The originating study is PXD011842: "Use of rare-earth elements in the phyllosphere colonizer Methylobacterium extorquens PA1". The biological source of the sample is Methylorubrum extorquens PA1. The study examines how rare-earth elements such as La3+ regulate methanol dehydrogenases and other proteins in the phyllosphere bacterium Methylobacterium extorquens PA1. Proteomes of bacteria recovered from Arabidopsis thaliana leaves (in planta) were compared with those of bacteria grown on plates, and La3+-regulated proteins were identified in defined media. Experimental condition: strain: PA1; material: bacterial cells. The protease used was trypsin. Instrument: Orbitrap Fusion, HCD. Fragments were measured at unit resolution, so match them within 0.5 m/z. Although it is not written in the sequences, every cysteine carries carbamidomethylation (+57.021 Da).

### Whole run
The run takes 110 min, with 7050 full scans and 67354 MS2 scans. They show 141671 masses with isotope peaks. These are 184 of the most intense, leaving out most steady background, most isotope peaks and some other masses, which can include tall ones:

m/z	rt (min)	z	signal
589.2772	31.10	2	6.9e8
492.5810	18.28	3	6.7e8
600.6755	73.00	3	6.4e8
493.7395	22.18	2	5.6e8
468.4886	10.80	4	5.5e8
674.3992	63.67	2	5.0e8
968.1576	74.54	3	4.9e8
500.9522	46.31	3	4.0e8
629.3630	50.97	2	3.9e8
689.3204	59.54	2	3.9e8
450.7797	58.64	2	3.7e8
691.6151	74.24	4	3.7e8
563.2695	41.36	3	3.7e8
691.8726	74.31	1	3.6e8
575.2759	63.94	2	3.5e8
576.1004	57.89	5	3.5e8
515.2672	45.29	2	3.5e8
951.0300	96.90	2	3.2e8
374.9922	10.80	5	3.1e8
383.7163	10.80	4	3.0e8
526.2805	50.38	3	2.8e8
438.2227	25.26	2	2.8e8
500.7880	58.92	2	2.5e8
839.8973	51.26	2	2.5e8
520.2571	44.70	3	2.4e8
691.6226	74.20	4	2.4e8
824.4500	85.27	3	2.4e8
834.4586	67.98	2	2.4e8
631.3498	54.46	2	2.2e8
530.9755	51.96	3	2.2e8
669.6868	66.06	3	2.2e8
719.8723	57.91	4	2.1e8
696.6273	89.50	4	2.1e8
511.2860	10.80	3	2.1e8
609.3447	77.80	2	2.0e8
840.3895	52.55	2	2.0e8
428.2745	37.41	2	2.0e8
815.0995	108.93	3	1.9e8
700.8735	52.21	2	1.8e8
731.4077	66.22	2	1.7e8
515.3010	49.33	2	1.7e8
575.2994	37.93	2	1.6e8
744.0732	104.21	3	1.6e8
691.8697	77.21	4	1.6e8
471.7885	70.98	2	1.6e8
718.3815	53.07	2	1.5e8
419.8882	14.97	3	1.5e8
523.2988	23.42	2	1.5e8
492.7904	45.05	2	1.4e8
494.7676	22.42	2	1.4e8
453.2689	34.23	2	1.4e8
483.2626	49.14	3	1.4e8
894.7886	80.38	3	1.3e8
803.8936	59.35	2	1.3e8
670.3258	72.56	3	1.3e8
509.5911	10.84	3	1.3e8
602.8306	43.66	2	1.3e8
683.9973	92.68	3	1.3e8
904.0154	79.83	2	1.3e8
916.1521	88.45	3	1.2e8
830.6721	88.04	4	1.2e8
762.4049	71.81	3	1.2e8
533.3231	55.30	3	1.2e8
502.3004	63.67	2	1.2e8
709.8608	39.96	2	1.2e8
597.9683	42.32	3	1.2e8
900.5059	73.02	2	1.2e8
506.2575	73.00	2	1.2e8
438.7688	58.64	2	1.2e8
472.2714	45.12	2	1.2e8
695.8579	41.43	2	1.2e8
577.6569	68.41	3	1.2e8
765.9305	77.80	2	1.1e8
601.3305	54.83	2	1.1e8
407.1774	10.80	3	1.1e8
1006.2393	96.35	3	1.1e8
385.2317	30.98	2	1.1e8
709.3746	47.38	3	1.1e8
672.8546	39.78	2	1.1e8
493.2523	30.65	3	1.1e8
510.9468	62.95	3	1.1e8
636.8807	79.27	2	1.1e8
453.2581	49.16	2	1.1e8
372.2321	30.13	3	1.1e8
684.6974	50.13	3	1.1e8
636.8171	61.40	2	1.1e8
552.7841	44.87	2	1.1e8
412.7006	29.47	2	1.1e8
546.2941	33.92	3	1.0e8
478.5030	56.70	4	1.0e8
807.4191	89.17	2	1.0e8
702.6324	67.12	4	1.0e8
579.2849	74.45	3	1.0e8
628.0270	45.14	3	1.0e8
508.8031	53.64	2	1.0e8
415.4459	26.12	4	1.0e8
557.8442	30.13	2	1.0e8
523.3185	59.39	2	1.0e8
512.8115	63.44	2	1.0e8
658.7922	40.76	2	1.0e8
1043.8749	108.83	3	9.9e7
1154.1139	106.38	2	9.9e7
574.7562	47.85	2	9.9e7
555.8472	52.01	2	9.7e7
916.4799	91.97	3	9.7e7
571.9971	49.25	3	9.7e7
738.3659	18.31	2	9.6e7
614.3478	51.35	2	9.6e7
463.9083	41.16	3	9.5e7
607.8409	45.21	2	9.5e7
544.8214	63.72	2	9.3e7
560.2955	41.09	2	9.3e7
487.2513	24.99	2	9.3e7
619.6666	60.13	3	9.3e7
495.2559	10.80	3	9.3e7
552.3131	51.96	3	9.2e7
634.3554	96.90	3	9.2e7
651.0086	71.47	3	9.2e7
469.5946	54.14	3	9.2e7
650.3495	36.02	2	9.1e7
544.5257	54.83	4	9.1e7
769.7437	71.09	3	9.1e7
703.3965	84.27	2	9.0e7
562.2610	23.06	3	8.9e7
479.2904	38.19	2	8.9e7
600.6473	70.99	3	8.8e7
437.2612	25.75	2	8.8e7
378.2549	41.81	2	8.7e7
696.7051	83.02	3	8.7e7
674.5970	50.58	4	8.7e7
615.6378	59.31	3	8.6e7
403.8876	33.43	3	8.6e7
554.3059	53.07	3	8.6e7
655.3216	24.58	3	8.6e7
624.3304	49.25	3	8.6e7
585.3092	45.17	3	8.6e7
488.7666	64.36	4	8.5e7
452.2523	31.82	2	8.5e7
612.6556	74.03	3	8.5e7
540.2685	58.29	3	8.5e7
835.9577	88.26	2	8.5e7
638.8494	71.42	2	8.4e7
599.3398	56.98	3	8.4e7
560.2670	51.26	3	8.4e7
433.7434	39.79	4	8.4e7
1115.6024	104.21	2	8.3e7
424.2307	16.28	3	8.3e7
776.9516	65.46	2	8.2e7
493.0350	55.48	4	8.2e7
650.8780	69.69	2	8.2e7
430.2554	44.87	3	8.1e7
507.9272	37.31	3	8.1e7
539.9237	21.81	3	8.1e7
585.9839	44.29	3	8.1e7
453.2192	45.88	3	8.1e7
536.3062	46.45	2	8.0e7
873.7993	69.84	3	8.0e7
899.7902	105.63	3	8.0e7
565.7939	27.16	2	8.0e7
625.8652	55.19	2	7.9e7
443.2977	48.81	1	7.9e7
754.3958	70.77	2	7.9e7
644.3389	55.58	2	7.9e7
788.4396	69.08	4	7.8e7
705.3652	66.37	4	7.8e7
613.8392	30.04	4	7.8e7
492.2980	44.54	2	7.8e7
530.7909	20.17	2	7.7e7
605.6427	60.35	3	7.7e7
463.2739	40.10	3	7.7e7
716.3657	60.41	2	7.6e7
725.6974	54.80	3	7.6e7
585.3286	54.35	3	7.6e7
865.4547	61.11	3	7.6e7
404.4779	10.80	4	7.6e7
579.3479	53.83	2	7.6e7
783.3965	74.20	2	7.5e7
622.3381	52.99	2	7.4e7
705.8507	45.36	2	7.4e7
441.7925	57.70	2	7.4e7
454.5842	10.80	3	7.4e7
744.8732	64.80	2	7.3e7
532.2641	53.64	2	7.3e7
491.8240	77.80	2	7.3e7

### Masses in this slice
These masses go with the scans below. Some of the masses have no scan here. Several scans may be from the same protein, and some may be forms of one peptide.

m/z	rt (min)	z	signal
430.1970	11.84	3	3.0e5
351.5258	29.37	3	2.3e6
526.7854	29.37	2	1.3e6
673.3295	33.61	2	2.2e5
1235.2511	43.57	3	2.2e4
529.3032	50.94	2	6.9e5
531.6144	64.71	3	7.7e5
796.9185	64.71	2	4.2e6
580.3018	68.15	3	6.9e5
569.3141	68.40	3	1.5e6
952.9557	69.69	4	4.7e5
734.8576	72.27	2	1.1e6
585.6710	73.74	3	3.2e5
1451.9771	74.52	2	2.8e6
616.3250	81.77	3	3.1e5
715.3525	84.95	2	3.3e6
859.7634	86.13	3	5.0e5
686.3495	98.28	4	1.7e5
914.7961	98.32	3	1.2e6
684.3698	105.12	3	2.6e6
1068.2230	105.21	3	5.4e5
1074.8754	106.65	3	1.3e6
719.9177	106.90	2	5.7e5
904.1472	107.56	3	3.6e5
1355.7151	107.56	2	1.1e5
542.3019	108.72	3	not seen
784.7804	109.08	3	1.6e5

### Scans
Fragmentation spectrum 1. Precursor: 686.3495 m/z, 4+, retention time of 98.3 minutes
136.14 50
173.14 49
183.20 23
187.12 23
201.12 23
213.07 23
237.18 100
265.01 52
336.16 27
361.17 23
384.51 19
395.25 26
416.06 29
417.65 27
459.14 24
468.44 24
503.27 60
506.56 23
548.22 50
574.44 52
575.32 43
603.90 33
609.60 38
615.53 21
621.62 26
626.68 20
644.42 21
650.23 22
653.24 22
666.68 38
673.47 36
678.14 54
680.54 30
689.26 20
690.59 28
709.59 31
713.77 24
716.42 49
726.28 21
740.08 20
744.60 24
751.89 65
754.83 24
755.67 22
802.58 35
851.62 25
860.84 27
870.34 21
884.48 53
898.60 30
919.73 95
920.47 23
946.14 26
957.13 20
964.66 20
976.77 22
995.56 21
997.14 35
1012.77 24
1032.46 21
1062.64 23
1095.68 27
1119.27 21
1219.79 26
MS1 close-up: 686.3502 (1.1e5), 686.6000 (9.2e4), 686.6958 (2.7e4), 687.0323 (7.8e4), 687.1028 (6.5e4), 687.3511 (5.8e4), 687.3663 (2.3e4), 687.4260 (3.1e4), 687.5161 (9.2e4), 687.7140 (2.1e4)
Candidate: TYAAVINTAAYTAVDKAESEVAAAWR, probability 99%
From: a variant or close relative of dTDP-4-dehydrorhamnose reductase (Mchl_2671, B7KNS2, Methylorubrum extorquens)
Matched peaks: 136.14 = imm. Y | 237.18 = a2 | 265.01 = b2 | 336.16 = b3 | 361.17 = y2 | 503.27 = y4 | 574.44 = y5 | 609.60 = y11^2 | 673.47 = y6 | 716.42 = y13^2 | 751.89 = y14^2 | 802.58 = y7 or y15^2 | 919.73 = y17^2 | 976.77 = b10 | 1062.64 = y20^2 | 1119.27 = y21^2

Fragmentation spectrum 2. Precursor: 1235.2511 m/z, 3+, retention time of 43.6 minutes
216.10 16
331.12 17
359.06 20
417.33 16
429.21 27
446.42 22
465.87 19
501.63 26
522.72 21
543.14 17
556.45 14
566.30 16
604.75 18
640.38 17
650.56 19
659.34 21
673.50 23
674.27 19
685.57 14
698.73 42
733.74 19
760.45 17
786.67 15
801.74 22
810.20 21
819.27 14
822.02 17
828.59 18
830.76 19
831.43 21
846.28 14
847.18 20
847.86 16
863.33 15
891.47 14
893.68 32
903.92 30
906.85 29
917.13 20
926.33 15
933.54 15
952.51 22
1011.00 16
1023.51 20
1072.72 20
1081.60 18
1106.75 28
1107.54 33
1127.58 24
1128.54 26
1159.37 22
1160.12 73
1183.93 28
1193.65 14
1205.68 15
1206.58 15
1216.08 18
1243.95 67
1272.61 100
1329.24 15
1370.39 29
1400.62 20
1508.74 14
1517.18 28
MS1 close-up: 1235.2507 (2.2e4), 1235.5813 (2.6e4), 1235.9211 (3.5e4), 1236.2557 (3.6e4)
Candidate: no reliable match

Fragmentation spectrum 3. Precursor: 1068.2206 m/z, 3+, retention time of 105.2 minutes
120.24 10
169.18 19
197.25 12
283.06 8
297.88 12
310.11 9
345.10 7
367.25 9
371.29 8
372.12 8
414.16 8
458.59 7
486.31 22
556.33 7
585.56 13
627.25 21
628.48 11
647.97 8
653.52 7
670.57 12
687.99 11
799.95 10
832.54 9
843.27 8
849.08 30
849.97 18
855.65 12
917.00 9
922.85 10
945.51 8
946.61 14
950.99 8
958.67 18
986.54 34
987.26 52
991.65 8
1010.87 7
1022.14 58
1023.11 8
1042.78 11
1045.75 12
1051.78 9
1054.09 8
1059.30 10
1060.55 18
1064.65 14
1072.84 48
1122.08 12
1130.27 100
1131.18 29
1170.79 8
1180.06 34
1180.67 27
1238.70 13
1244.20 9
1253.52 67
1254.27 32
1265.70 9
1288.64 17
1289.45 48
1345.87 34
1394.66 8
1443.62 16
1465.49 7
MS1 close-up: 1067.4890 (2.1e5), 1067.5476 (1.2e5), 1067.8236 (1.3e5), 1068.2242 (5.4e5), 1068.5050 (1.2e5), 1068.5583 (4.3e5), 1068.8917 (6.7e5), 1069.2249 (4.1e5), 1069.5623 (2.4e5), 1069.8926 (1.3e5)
Candidate: FGLPVLAFVDTAGAFPGIEAEERGQAEAIAR, probability 90%
From: Acetyl-coenzyme A carboxylase carboxyl transferase subunit alpha (accA, A0A1S1P006, Methylorubrum extorquens)
Matched peaks: 486.31 = y9^2 or a5 | 627.25 = b6 | 849.08 = y16^2 | 922.85 = y17^2 | 986.54 = y19^2 | 1022.14 = y20^2 | 1072.84 = y21^2 | 1130.27 = y22^2 | 1170.79 = y23-H2O^2 | 1180.06 = y23^2 | 1244.20 = y24-H2O^2 | 1253.52 = y24^2 | 1288.64 = b13 or y25^2 | 1394.66 = y27^2 | 1443.62 = y28^2

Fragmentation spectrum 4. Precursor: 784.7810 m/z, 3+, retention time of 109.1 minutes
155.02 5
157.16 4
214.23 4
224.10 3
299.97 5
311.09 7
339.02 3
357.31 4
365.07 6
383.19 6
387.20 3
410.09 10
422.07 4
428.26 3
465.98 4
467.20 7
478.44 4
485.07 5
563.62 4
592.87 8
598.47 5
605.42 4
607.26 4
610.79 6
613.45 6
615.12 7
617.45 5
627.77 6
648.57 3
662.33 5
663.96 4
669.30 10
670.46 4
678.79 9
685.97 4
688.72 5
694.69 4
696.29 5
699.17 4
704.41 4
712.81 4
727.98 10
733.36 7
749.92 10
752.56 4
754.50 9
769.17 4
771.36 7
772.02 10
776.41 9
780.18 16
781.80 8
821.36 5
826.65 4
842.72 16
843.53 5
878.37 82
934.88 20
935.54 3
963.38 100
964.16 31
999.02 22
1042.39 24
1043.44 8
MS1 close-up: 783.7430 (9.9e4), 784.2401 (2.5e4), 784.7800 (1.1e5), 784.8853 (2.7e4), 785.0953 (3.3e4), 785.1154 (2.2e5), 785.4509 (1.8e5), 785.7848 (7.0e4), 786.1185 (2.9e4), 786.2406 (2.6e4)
Candidate: not identified

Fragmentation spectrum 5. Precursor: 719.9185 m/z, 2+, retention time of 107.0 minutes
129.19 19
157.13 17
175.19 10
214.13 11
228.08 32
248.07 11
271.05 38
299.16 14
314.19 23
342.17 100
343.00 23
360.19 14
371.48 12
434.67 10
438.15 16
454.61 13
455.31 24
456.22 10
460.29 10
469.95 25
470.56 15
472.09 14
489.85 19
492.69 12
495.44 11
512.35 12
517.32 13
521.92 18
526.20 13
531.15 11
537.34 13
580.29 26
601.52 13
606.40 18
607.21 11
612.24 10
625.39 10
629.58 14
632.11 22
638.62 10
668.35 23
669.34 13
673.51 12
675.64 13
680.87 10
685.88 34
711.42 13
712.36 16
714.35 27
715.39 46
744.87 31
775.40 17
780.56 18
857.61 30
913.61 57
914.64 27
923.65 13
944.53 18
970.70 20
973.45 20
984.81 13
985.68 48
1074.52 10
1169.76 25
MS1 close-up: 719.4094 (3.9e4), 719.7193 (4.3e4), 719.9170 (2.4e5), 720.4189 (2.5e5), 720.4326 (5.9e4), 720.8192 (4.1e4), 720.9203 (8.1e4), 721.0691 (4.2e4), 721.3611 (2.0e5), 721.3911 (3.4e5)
Candidate: [+43.0058]-LNALAPAILAAETK, probability 90%
From: dTDP-4-dehydrorhamnose reductase (Mchl_2671, B7KNS2, Methylorubrum extorquens)
Matched peaks: 129.19 = a1 or y1-H2O | 157.13 = b1 | 248.07 = y2 | 271.05 = b2 | 314.19 = a3 | 342.17 = b3 | 360.19 = y3-NH3 | 438.15 = b4-NH3 | 455.31 = b4 | 526.20 = b5 | 606.40 = b6-NH3 | 913.61 = y9 | 914.64 = y9 iso1

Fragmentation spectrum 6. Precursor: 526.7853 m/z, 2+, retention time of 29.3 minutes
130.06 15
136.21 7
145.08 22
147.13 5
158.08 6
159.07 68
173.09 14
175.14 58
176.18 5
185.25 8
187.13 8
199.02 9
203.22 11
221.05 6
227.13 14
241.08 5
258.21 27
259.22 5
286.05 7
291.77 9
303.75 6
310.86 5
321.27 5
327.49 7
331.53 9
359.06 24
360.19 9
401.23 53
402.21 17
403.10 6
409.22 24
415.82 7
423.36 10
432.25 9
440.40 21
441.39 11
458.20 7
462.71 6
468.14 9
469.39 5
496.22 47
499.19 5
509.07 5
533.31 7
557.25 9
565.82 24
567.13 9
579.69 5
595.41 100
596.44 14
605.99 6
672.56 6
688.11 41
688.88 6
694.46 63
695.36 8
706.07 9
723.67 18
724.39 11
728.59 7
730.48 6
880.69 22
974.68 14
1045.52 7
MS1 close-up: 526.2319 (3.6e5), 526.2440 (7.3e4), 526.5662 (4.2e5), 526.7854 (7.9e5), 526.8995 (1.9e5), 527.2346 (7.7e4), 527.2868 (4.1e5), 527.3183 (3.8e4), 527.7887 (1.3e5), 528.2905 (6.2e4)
Candidate: TAWVVSPHR, probability 99%
From: dTDP-4-dehydrorhamnose reductase (Mchl_2671, B7KNS2, Methylorubrum extorquens)
Matched peaks: 145.08 = a2 | 158.08 = y1-NH3 | 159.07 = imm. W | 173.09 = b2 | 175.14 = y1 | 359.06 = b3 | 409.22 = y3 | 458.20 = b4 | 496.22 = y4 | 557.25 = b5 | 595.41 = y5 | 596.44 = y5 iso1 | 694.46 = y6 | 695.36 = y6 iso1 | 880.69 = y7

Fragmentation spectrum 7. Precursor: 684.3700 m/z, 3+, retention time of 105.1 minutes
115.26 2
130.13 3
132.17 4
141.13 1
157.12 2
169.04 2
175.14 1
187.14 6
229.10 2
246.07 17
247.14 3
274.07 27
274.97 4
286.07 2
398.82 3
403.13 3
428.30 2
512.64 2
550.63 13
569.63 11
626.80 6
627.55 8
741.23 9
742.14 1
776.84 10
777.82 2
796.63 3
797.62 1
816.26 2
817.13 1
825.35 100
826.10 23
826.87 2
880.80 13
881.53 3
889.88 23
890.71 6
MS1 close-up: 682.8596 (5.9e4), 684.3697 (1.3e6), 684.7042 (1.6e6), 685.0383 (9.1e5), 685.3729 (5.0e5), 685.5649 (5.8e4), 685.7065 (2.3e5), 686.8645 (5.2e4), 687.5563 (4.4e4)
Candidate: SWEPALDDILDRLVGPVR, probability 99%
From: dTDP-4-dehydrorhamnose reductase (Mchl_2671, B7KNS2, Methylorubrum extorquens)
Matched peaks: 246.07 = a2 | 274.07 = y2 or b2 | 398.82 = y7^2 | 403.13 = b3 | 550.63 = y15^3 | 569.63 = y10^2 | 626.80 = y11^2 | 741.23 = y13^2 | 776.84 = y14^2 | 796.63 = y7 | 797.62 = y7 iso1 | 825.35 = y15^2 | 889.88 = y16^2 or b16^2

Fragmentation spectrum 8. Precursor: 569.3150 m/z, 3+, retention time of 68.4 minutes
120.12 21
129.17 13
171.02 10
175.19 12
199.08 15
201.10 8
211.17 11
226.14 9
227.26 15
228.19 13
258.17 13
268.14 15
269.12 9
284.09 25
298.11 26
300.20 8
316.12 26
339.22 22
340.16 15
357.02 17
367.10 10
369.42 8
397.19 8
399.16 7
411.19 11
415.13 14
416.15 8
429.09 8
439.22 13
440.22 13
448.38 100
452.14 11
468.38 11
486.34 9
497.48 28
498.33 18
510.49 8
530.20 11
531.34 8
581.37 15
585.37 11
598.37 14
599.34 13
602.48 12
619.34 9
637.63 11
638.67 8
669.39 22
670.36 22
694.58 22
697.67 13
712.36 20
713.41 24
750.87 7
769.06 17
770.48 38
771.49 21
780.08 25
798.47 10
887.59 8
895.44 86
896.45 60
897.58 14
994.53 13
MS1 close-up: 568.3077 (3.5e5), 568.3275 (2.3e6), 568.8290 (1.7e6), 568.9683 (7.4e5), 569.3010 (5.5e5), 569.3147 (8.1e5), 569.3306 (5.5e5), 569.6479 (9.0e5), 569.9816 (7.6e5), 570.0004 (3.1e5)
Candidate: LGIIDSIVPEATGGAHR, probability 99%
From: Acetyl-coenzyme A carboxylase carboxyl transferase subunit alpha (accA, A0A1S1P006, Methylorubrum extorquens)
Matched peaks: 171.02 = b2 | 175.19 = y1 | 284.09 = b3 | 369.42 = a4 | 397.19 = b4 | 399.16 = y12^3 | 448.38 = y9^2 | 510.49 = b10-H2O^2 | 581.37 = b6-H2O or y6-NH3 | 598.37 = y6 | 669.39 = y7 | 712.36 = b7 or y14^2 | 798.47 = y8 | 895.44 = y9 | 896.45 = y9 iso1 | 994.53 = y10

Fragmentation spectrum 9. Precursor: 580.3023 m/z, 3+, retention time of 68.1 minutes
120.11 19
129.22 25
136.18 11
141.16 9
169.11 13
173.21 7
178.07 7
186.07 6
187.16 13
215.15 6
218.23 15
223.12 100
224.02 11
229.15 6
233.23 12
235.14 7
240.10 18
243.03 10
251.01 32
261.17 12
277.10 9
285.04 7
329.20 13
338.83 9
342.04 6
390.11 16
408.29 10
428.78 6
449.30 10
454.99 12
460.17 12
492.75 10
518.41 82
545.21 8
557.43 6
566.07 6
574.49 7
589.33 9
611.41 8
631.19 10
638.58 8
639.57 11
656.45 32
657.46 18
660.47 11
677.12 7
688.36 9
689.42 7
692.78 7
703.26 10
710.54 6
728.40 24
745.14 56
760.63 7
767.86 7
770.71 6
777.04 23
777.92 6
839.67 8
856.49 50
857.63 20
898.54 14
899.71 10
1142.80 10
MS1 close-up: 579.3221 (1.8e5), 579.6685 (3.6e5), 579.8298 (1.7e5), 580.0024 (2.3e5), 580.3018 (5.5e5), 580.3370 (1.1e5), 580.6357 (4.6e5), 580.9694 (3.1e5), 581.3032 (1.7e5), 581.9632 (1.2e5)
Candidate: SYLDFEKPVAELEAK, probability 99%
From: Acetyl-coenzyme A carboxylase carboxyl transferase subunit alpha (accA, A0A1S1P006, Methylorubrum extorquens)
Matched peaks: 120.11 = imm. F | 136.18 = imm. Y | 218.23 = y2 | 223.12 = a2 | 251.01 = b2 | 329.20 = y3-H2O or y9^3 | 428.78 = y8^2 | 460.17 = y4 | 492.75 = y9^2 | 557.43 = y10^2 | 574.49 = precursor-H2O^3 | 589.33 = y5 | 631.19 = y11^2 or b11-H2O^2 | 660.47 = y6 | 745.14 = y13^2 | 856.49 = y8 | 857.63 = y8 iso1

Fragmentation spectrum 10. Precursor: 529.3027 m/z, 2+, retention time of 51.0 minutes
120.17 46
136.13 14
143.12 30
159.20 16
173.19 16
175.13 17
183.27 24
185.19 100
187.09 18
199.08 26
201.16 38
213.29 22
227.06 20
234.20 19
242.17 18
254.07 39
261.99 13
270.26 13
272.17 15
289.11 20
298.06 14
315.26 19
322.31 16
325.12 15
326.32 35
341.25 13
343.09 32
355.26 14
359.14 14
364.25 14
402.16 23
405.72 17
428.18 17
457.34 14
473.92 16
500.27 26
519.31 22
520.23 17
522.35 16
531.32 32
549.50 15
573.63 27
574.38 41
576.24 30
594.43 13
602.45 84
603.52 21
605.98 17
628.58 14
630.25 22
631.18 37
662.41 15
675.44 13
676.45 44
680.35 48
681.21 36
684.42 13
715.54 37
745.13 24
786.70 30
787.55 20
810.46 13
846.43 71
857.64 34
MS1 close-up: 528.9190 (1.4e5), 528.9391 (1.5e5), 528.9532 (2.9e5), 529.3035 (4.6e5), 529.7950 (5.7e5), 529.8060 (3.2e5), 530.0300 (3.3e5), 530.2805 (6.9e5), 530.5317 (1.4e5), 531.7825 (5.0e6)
Candidate: LSAALAELGGR, probability 99%
From: Glycosyl transferase family 2 (Mchl_2494, B7L0W5, Methylorubrum extorquens)
Matched peaks: 173.19 = a2 | 175.13 = y1 | 183.27 = b2-H2O | 201.16 = b2 | 272.17 = b3 | 289.11 = y3 | 315.26 = a4 | 325.12 = b4-H2O | 343.09 = b4 | 402.16 = y4 | 531.32 = y5 | 602.45 = y6 | 603.52 = y6 iso1 | 715.54 = y7 | 786.70 = y8 | 857.64 = y9

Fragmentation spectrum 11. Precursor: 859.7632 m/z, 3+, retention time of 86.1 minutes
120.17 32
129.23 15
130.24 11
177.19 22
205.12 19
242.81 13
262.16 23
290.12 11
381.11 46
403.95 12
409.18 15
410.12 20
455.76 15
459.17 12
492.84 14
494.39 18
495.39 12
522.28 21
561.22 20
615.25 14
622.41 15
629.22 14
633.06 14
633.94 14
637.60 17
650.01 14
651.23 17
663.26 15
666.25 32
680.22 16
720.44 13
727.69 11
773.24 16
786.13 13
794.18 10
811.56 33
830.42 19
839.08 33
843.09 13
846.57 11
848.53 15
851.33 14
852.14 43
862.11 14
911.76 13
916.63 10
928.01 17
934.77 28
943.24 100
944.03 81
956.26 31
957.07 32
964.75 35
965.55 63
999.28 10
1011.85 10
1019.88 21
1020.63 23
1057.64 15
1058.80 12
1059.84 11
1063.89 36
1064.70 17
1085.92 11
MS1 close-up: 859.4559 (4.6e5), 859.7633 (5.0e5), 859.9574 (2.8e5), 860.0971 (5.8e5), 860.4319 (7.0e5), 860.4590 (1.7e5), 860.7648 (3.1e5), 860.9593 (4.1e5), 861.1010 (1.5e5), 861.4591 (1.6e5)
Candidate: not identified

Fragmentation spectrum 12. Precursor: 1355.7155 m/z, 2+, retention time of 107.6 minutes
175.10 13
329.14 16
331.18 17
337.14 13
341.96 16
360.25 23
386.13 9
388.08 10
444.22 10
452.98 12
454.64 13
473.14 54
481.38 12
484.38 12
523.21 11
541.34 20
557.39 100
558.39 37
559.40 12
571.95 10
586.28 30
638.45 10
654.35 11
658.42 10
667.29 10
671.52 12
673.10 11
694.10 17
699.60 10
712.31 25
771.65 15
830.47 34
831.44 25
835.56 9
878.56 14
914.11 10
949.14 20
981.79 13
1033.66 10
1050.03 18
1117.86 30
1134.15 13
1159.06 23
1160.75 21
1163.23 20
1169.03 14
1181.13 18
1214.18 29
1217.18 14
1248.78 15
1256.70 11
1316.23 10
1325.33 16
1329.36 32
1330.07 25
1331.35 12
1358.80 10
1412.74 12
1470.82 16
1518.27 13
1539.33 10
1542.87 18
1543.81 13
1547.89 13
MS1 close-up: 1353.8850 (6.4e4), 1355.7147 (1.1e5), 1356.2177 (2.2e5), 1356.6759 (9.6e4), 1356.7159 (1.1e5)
Candidate: MDILILGGAGQVGTELQALSWPEGVR, probability 90%
From: dTDP-4-dehydrorhamnose reductase (Mchl_2671, B7KNS2, Methylorubrum extorquens)
Matched peaks: 175.10 = y1 | 331.18 = y3 | 360.25 = b3 | 473.14 = b4 | 557.39 = y5 | 558.39 = y5 iso1 | 586.28 = b5 | 671.52 = a6 | 699.60 = b6 | 830.47 = y7 | 914.11 = y17^2 | 1542.87 = y14 | 1543.81 = y14 iso1

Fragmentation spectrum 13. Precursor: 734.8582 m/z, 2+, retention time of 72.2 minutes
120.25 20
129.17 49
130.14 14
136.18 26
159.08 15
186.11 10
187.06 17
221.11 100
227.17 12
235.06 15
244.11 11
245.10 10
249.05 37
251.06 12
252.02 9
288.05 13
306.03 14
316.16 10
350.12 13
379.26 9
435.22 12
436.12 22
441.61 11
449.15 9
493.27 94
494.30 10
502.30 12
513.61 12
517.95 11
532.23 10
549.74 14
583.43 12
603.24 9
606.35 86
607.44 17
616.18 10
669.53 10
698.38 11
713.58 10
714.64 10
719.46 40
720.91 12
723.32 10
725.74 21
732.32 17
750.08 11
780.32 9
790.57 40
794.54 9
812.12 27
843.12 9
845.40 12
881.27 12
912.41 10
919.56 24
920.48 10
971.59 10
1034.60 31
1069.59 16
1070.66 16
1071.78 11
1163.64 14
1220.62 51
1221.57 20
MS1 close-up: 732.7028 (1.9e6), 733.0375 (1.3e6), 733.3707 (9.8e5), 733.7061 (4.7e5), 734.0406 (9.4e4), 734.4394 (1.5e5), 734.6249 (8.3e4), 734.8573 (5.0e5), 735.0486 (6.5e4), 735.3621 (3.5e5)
Candidate: TFGEDEAIIGGFGR, probability 99%
From: Acetyl-coenzyme A carboxylase carboxyl transferase subunit alpha (accA, A0A1S1P006, Methylorubrum extorquens)
Matched peaks: 120.25 = imm. F | 221.11 = a2 | 249.05 = b2 | 306.03 = b3 | 379.26 = y3 | 435.22 = b4 | 436.12 = y4 | 493.27 = y5 | 494.30 = y5 iso1 | 517.95 = y10^2 | 532.23 = b5-H2O | 606.35 = y6 | 607.44 = y6 iso1 | 719.46 = y7 | 725.74 = precursor-H2O^2 | 732.32 = b7-H2O | 790.57 = y8 | 845.40 = b8-H2O | 919.56 = y9 | 920.48 = y9 iso1 | 1034.60 = y10 | 1163.64 = y11 | 1220.62 = y12 | 1221.57 = y12 iso1

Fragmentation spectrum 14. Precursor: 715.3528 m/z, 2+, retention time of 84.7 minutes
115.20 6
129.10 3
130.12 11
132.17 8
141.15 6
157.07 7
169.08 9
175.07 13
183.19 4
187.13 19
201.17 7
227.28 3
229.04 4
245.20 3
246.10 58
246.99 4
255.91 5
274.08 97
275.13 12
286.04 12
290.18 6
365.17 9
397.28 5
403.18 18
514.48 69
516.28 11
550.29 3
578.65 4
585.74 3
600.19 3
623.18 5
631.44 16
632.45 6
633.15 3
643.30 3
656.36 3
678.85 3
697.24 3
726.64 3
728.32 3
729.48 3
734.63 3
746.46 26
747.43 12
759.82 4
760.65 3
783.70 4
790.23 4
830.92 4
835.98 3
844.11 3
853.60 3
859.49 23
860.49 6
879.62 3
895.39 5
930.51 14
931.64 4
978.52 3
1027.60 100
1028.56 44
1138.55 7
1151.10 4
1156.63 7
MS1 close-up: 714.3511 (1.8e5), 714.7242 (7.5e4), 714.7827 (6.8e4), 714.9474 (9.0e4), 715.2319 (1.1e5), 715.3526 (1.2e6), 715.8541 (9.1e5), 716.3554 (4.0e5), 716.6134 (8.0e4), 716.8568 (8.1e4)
Candidate: SWEPALDDILDR, probability 99%
From: dTDP-4-dehydrorhamnose reductase (Mchl_2671, B7KNS2, Methylorubrum extorquens)
Matched peaks: 157.07 = y1-H2O | 175.07 = y1 | 246.10 = a2 | 274.08 = b2 | 290.18 = y2 | 403.18 = b3 or y3 | 514.48 = y9^2 | 516.28 = y4 | 631.44 = y5 | 632.45 = y5 iso1 | 656.36 = a6 | 728.32 = y6-H2O | 746.46 = y6 | 747.43 = y6 iso1 | 859.49 = y7 | 860.49 = y7 iso1 | 930.51 = y8 | 931.64 = y8 iso1 | 1027.60 = y9 | 1028.56 = y9 iso1 | 1138.55 = y10-H2O | 1156.63 = y10

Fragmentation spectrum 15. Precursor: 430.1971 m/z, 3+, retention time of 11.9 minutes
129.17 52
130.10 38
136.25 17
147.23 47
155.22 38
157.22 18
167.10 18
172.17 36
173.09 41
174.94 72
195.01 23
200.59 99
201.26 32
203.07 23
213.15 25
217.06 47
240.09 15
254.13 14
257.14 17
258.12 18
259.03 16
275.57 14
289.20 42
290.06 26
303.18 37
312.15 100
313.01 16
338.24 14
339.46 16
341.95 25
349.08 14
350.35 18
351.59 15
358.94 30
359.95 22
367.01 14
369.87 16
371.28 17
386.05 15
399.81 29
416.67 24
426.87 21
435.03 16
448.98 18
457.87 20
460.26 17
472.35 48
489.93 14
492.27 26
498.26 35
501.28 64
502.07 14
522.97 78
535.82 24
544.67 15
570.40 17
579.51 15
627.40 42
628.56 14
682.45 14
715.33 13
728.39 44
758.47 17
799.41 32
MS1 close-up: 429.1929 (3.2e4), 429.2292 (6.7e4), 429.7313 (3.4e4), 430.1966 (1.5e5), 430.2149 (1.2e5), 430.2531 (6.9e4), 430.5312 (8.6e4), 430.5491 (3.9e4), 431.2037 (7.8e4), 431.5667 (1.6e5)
Candidate: LSSSDATEADHR, probability 99%
From: Putative iron siderophore sensor protein FecR (TK0001_1777, A0A2N9AM07, Methylorubrum extorquens)
Matched peaks: 173.09 = a2 | 174.94 = y1 | 201.26 = b2 | 312.15 = y2 | 457.87 = y8^2 | 498.26 = y4 | 501.28 = y9^2 | 544.67 = y10^2 | 627.40 = y5 | 628.56 = y5 iso1 | 728.39 = y6 | 799.41 = y7

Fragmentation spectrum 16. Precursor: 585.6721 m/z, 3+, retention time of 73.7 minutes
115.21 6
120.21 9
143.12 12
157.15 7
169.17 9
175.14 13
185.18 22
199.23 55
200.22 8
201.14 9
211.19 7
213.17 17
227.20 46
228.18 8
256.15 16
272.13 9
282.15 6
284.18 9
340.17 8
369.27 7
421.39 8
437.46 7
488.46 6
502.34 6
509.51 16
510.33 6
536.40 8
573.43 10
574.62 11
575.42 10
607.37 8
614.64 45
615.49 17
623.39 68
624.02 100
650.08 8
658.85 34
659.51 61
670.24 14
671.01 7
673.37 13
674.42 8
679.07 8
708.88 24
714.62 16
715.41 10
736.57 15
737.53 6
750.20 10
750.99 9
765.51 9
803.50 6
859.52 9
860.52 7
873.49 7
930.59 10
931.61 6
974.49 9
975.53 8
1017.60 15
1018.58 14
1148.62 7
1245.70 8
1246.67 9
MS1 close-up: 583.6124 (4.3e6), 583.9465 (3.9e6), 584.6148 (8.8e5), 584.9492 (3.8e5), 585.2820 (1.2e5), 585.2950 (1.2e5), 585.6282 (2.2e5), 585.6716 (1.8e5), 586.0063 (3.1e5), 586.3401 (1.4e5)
Candidate: LLIVAPMSGHYATLLR, probability 99%
From: Polyhydroxyalkanoate depolymerase (KEC54_03285, A0AAX3WGD9, Methylorubrum extorquens)
Matched peaks: 157.15 = y1-H2O | 175.14 = y1 | 199.23 = a2 | 201.14 = y3^2 | 227.20 = b2 | 421.39 = b4-H2O | 437.46 = y7^2 | 502.34 = y4 | 509.51 = y9^2 | 573.43 = y5 | 607.37 = b6 | 623.39 = y11^2 | 650.08 = y12-H2O^2 | 658.85 = y12^2 | 708.88 = y13^2 | 736.57 = y6 | 737.53 = y6 iso1 | 873.49 = y7 | 930.59 = y8 | 931.61 = y8 iso1 | 1017.60 = y9 | 1148.62 = y10 | 1245.70 = y11

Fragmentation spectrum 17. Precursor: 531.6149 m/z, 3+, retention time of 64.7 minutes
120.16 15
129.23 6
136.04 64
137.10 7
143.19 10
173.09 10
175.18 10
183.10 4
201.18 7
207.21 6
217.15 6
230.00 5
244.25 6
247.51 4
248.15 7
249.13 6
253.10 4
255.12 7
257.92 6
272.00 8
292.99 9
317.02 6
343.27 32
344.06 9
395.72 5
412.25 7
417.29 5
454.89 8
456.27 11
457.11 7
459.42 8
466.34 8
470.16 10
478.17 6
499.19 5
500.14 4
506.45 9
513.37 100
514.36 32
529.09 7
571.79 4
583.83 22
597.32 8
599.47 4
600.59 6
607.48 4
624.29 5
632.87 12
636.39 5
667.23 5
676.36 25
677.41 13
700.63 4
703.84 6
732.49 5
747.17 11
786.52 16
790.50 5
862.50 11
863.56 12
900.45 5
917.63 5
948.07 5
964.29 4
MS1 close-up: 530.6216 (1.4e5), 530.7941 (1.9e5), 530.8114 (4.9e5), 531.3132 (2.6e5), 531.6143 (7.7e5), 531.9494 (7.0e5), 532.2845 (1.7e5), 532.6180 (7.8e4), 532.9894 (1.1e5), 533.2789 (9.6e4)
Candidate: LSTQSLTDAYGLAPR, probability 99%
From: dTDP-4-dehydrorhamnose reductase (Mchl_2671, B7KNS2, Methylorubrum extorquens)
Matched peaks: 136.04 = imm. Y | 173.09 = a2 | 175.18 = y1 | 201.18 = b2 | 343.27 = y3 | 412.25 = b4-H2O | 456.27 = y4 | 459.42 = b9^2 | 513.37 = y5 | 514.36 = y5 iso1 | 676.36 = y6 | 677.41 = y6 iso1 | 862.50 = y8 | 900.45 = b9-NH3 | 917.63 = b9

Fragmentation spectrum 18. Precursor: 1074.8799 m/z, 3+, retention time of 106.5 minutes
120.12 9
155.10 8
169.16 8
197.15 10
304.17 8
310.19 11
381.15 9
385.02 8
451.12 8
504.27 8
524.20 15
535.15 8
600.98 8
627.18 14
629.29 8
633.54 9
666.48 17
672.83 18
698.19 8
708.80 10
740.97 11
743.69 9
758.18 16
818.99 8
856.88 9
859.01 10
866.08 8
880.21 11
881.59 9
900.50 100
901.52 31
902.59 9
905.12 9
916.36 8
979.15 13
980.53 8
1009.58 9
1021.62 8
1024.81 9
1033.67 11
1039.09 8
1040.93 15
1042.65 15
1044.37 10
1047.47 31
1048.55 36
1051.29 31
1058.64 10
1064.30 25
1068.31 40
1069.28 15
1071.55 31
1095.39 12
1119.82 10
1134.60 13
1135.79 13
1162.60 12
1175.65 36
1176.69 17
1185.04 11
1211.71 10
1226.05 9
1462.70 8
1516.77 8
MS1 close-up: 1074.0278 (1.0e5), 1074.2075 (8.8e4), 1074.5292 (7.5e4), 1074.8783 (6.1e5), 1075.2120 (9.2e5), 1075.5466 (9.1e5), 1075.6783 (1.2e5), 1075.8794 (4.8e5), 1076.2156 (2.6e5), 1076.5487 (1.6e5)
Candidate: LMETADRFGLPVLAFVDTAGAFPGIEAEER, probability 90%
From: Acetyl-coenzyme A carboxylase carboxyl transferase subunit alpha (accA, A0A1S1P006, Methylorubrum extorquens)
Matched peaks: 120.12 = imm. F | 304.17 = y2 | 504.27 = y4 | 524.20 = y9^2 | 633.54 = y5 | 758.18 = b14^2 | 900.50 = y8 | 901.52 = y8 iso1 | 1021.62 = b9 | 1024.81 = b19^2 | 1047.47 = y9 | 1134.60 = b10 | 1175.65 = y11 | 1176.69 = y11 iso1 | 1462.70 = y14

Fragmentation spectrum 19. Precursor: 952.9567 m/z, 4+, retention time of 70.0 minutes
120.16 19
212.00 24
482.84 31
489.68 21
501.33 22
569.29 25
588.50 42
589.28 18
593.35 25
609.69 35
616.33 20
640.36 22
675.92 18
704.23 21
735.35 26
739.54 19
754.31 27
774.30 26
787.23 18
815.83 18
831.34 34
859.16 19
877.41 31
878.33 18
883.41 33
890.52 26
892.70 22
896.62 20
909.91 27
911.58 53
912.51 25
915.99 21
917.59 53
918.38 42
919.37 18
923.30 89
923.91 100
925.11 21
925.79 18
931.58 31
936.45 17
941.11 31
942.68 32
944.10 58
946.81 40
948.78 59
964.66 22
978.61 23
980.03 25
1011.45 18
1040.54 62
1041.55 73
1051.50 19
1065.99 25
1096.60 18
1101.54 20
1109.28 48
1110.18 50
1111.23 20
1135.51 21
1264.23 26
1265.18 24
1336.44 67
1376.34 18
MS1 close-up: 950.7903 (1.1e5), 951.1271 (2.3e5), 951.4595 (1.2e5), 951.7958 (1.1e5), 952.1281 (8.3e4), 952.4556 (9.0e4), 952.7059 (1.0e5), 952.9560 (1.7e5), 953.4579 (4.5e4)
Candidate: no peptide assigned

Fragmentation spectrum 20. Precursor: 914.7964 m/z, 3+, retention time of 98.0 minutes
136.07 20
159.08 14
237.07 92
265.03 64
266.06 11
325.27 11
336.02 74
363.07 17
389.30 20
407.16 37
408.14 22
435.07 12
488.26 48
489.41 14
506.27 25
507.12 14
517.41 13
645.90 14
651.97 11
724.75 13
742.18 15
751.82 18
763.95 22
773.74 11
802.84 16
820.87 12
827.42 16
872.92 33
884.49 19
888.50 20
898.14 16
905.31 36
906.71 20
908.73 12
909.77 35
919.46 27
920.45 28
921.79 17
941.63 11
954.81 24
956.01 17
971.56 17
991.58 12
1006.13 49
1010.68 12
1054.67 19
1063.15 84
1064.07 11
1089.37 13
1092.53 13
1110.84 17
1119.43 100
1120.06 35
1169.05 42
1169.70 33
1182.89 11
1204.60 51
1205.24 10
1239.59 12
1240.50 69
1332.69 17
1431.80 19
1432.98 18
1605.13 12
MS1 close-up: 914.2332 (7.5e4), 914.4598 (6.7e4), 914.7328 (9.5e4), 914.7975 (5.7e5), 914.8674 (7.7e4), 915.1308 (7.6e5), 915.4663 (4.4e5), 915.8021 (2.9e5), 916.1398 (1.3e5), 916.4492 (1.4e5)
Same neutral mass as scan 1, at another charge and at about the same time. Shared peaks include scan 1's b2, b3, y14^2, y17^2 and y21^2.
Candidate: TYAAVINTAAYTAVDKAESEVAAAWR, probability 90%
From: a variant or close relative of dTDP-4-dehydrorhamnose reductase (Mchl_2671, B7KNS2, Methylorubrum extorquens)
Matched peaks: 136.07 = imm. Y | 159.08 = imm. W | 237.07 = a2 | 265.03 = b2 | 336.02 = b3 | 407.16 = b4 | 506.27 = b5 | 751.82 = y14^2 | 802.84 = y15^2 | 827.42 = b16^2 | 888.50 = b9-NH3 | 905.31 = b9 | 908.73 = precursor-H2O^3 | 919.46 = y17^2 | 954.81 = y18^2 | 1089.37 = y10 | 1119.43 = y21^2 | 1169.05 = y22^2 | 1204.60 = y23^2 | 1239.59 = y24^2 | 1240.50 = b12 | 1332.69 = y12 | 1431.80 = y13 | 1432.98 = y13 iso1

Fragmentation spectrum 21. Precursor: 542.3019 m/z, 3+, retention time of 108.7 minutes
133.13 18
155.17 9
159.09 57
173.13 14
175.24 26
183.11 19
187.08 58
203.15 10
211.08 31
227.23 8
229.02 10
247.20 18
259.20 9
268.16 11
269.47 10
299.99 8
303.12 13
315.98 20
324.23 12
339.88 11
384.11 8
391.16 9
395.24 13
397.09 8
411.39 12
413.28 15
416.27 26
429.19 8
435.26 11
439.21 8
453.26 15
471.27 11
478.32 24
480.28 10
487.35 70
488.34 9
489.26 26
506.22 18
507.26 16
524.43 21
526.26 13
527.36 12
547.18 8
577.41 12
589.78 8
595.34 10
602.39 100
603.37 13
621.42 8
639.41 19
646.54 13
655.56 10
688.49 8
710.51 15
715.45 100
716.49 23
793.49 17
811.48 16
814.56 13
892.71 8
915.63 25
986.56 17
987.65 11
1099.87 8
Candidate: DAEPLLATVLDAIQR, probability 99%
From: DNA polymerase III subunit delta (KEC54_23495, A0AAX3WCV5, Methylorubrum extorquens)
Matched peaks: 159.09 = a2 | 175.24 = y1 | 187.08 = b2 | 303.12 = y2 | 395.24 = b4-H2O | 413.28 = b4 | 416.27 = y3 | 487.35 = y4 | 488.34 = y4 iso1 | 526.26 = b5 | 602.39 = y5 | 603.37 = y5 iso1 | 621.42 = b6-H2O | 639.41 = b6 | 655.56 = y12^2 | 710.51 = b7 | 715.45 = y6 | 716.49 = y6 iso1 | 793.49 = b8-H2O | 811.48 = b8 | 814.56 = y7 | 915.63 = y8 | 986.56 = y9 | 987.65 = y9 iso1

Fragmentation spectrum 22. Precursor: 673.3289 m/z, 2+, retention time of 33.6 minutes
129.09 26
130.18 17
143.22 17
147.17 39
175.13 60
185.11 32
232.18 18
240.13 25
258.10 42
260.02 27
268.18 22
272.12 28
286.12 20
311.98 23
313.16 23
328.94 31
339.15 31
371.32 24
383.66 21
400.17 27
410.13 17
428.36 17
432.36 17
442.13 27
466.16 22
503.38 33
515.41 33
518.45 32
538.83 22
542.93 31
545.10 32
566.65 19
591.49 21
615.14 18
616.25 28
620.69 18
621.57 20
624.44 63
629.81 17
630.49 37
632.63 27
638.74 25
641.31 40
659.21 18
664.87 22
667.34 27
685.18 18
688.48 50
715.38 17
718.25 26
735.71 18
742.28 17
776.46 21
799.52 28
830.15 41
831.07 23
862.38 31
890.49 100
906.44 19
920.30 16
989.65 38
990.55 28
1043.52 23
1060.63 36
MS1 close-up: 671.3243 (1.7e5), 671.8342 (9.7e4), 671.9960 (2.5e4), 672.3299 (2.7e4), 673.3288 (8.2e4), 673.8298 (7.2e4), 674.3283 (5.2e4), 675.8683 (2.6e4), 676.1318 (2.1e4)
Candidate: SPTAVNCLAQER, probability 99%
From: Polyhydroxyalkanoate depolymerase (KEC54_03285, A0AAX3WGD9, Methylorubrum extorquens)
Matched peaks: 175.13 = y1 | 185.11 = b2 | 258.10 = a3 | 268.18 = b3-H2O | 286.12 = b3 | 339.15 = b4-H2O | 428.36 = a5 | 432.36 = y3 | 503.38 = y4 | 616.25 = y5 | 776.46 = y6 | 890.49 = y7 | 989.65 = y8 | 990.55 = y8 iso1 | 1043.52 = y9-NH3 | 1060.63 = y9

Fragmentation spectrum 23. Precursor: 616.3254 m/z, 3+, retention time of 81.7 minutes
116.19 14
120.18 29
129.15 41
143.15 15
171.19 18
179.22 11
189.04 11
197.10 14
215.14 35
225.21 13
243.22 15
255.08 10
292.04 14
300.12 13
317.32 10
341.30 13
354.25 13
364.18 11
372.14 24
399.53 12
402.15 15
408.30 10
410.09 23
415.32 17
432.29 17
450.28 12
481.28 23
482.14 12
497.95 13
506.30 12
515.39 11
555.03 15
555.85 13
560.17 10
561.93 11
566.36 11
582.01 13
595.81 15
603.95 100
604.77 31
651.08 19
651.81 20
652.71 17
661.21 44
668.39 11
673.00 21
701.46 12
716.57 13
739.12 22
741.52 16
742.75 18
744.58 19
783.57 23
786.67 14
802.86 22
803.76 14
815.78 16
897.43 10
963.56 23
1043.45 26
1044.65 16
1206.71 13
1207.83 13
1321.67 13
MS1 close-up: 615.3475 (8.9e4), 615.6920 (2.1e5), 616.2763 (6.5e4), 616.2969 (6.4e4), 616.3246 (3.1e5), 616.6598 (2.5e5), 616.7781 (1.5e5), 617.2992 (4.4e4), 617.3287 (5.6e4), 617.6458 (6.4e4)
Candidate: EIGAGVNPFFHYLAVGR, probability 99%
From: Glycosyl transferase family 2 (Mchl_2494, B7L0W5, Methylorubrum extorquens)
Matched peaks: 120.18 = imm. F | 215.14 = a2 | 225.21 = b2-H2O | 243.22 = b2 | 300.12 = b3 | 402.15 = y4 | 408.30 = y7^2 | 515.39 = y5 | 603.95 = y10^2 | 661.21 = y11^2 | 739.12 = y13^2 | 802.86 = y15^2 | 1206.71 = y10

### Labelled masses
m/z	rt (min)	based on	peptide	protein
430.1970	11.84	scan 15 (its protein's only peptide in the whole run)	LSSSDATEADHR	Putative iron siderophore sensor protein FecR (A0A2N9AM07) (rests on one peptide)
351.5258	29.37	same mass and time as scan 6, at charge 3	TAWVVSPHR	dTDP-4-dehydrorhamnose reductase (B7KNS2)
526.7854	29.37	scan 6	TAWVVSPHR	dTDP-4-dehydrorhamnose reductase (B7KNS2)
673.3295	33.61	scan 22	SPTAVNCLAQER	Polyhydroxyalkanoate depolymerase (A0AAX3WGD9)
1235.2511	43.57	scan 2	unknown	-
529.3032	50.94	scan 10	LSAALAELGGR	Glycosyl transferase family 2 (B7L0W5)
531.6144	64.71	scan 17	LSTQSLTDAYGLAPR	dTDP-4-dehydrorhamnose reductase (B7KNS2)
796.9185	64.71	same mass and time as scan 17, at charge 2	LSTQSLTDAYGLAPR	dTDP-4-dehydrorhamnose reductase (B7KNS2)
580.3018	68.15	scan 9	SYLDFEKPVAELEAK	accA
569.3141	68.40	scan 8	LGIIDSIVPEATGGAHR	accA
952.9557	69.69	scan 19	unknown	-
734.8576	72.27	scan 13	TFGEDEAIIGGFGR	accA
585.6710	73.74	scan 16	LLIVAPMSGHYATLLR	Polyhydroxyalkanoate depolymerase (A0AAX3WGD9)
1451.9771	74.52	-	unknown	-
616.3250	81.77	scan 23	EIGAGVNPFFHYLAVGR	Glycosyl transferase family 2 (B7L0W5)
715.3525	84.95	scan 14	SWEPALDDILDR	dTDP-4-dehydrorhamnose reductase (B7KNS2)
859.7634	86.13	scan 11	unknown	-
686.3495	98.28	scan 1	TYAAVINTAAYTAVDKAESEVAAAWR	a variant or close relative of dTDP-4-dehydrorhamnose reductase (B7KNS2)
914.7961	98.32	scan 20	TYAAVINTAAYTAVDKAESEVAAAWR	a variant or close relative of dTDP-4-dehydrorhamnose reductase (B7KNS2)
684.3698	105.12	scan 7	SWEPALDDILDRLVGPVR	dTDP-4-dehydrorhamnose reductase (B7KNS2)
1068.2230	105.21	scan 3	FGLPVLAFVDTAGAFPGIEAEERGQAEAIAR	accA
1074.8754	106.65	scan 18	LMETADRFGLPVLAFVDTAGAFPGIEAEER	accA
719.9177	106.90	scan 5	[+43.0058]-LNALAPAILAAETK	dTDP-4-dehydrorhamnose reductase (B7KNS2)
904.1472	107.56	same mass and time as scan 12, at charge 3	MDILILGGAGQVGTELQALSWPEGVR	dTDP-4-dehydrorhamnose reductase (B7KNS2)
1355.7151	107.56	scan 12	MDILILGGAGQVGTELQALSWPEGVR	dTDP-4-dehydrorhamnose reductase (B7KNS2)
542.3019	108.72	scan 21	DAEPLLATVLDAIQR	DNA polymerase III subunit delta (A0AAX3WCV5)
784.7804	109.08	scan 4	unknown	-

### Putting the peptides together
- Scans 1, 5, 6, 7, 12, 14, 17 and 20: 7 peptides of dTDP-4-dehydrorhamnose reductase (Mchl_2671, B7KNS2, Methylorubrum extorquens) or of its close relatives.
- Scans 3, 8, 9, 13 and 18: 5 peptides of Acetyl-coenzyme A carboxylase carboxyl transferase subunit alpha (accA, A0A1S1P006, Methylorubrum extorquens). These scans cover residues 6-20, 94-107, 146-183 and 261-277 of its 320 residues.
- Scans 10 and 23: 2 peptides of Glycosyl transferase family 2 (Mchl_2494, B7L0W5, Methylorubrum extorquens). These scans cover residues 305-321 and 403-413 of its 1059 residues.
- Scans 16 and 22: 2 peptides of Polyhydroxyalkanoate depolymerase (KEC54_03285, A0AAX3WGD9, Methylorubrum extorquens). These scans cover residues 109-124 and 217-228 of its 414 residues.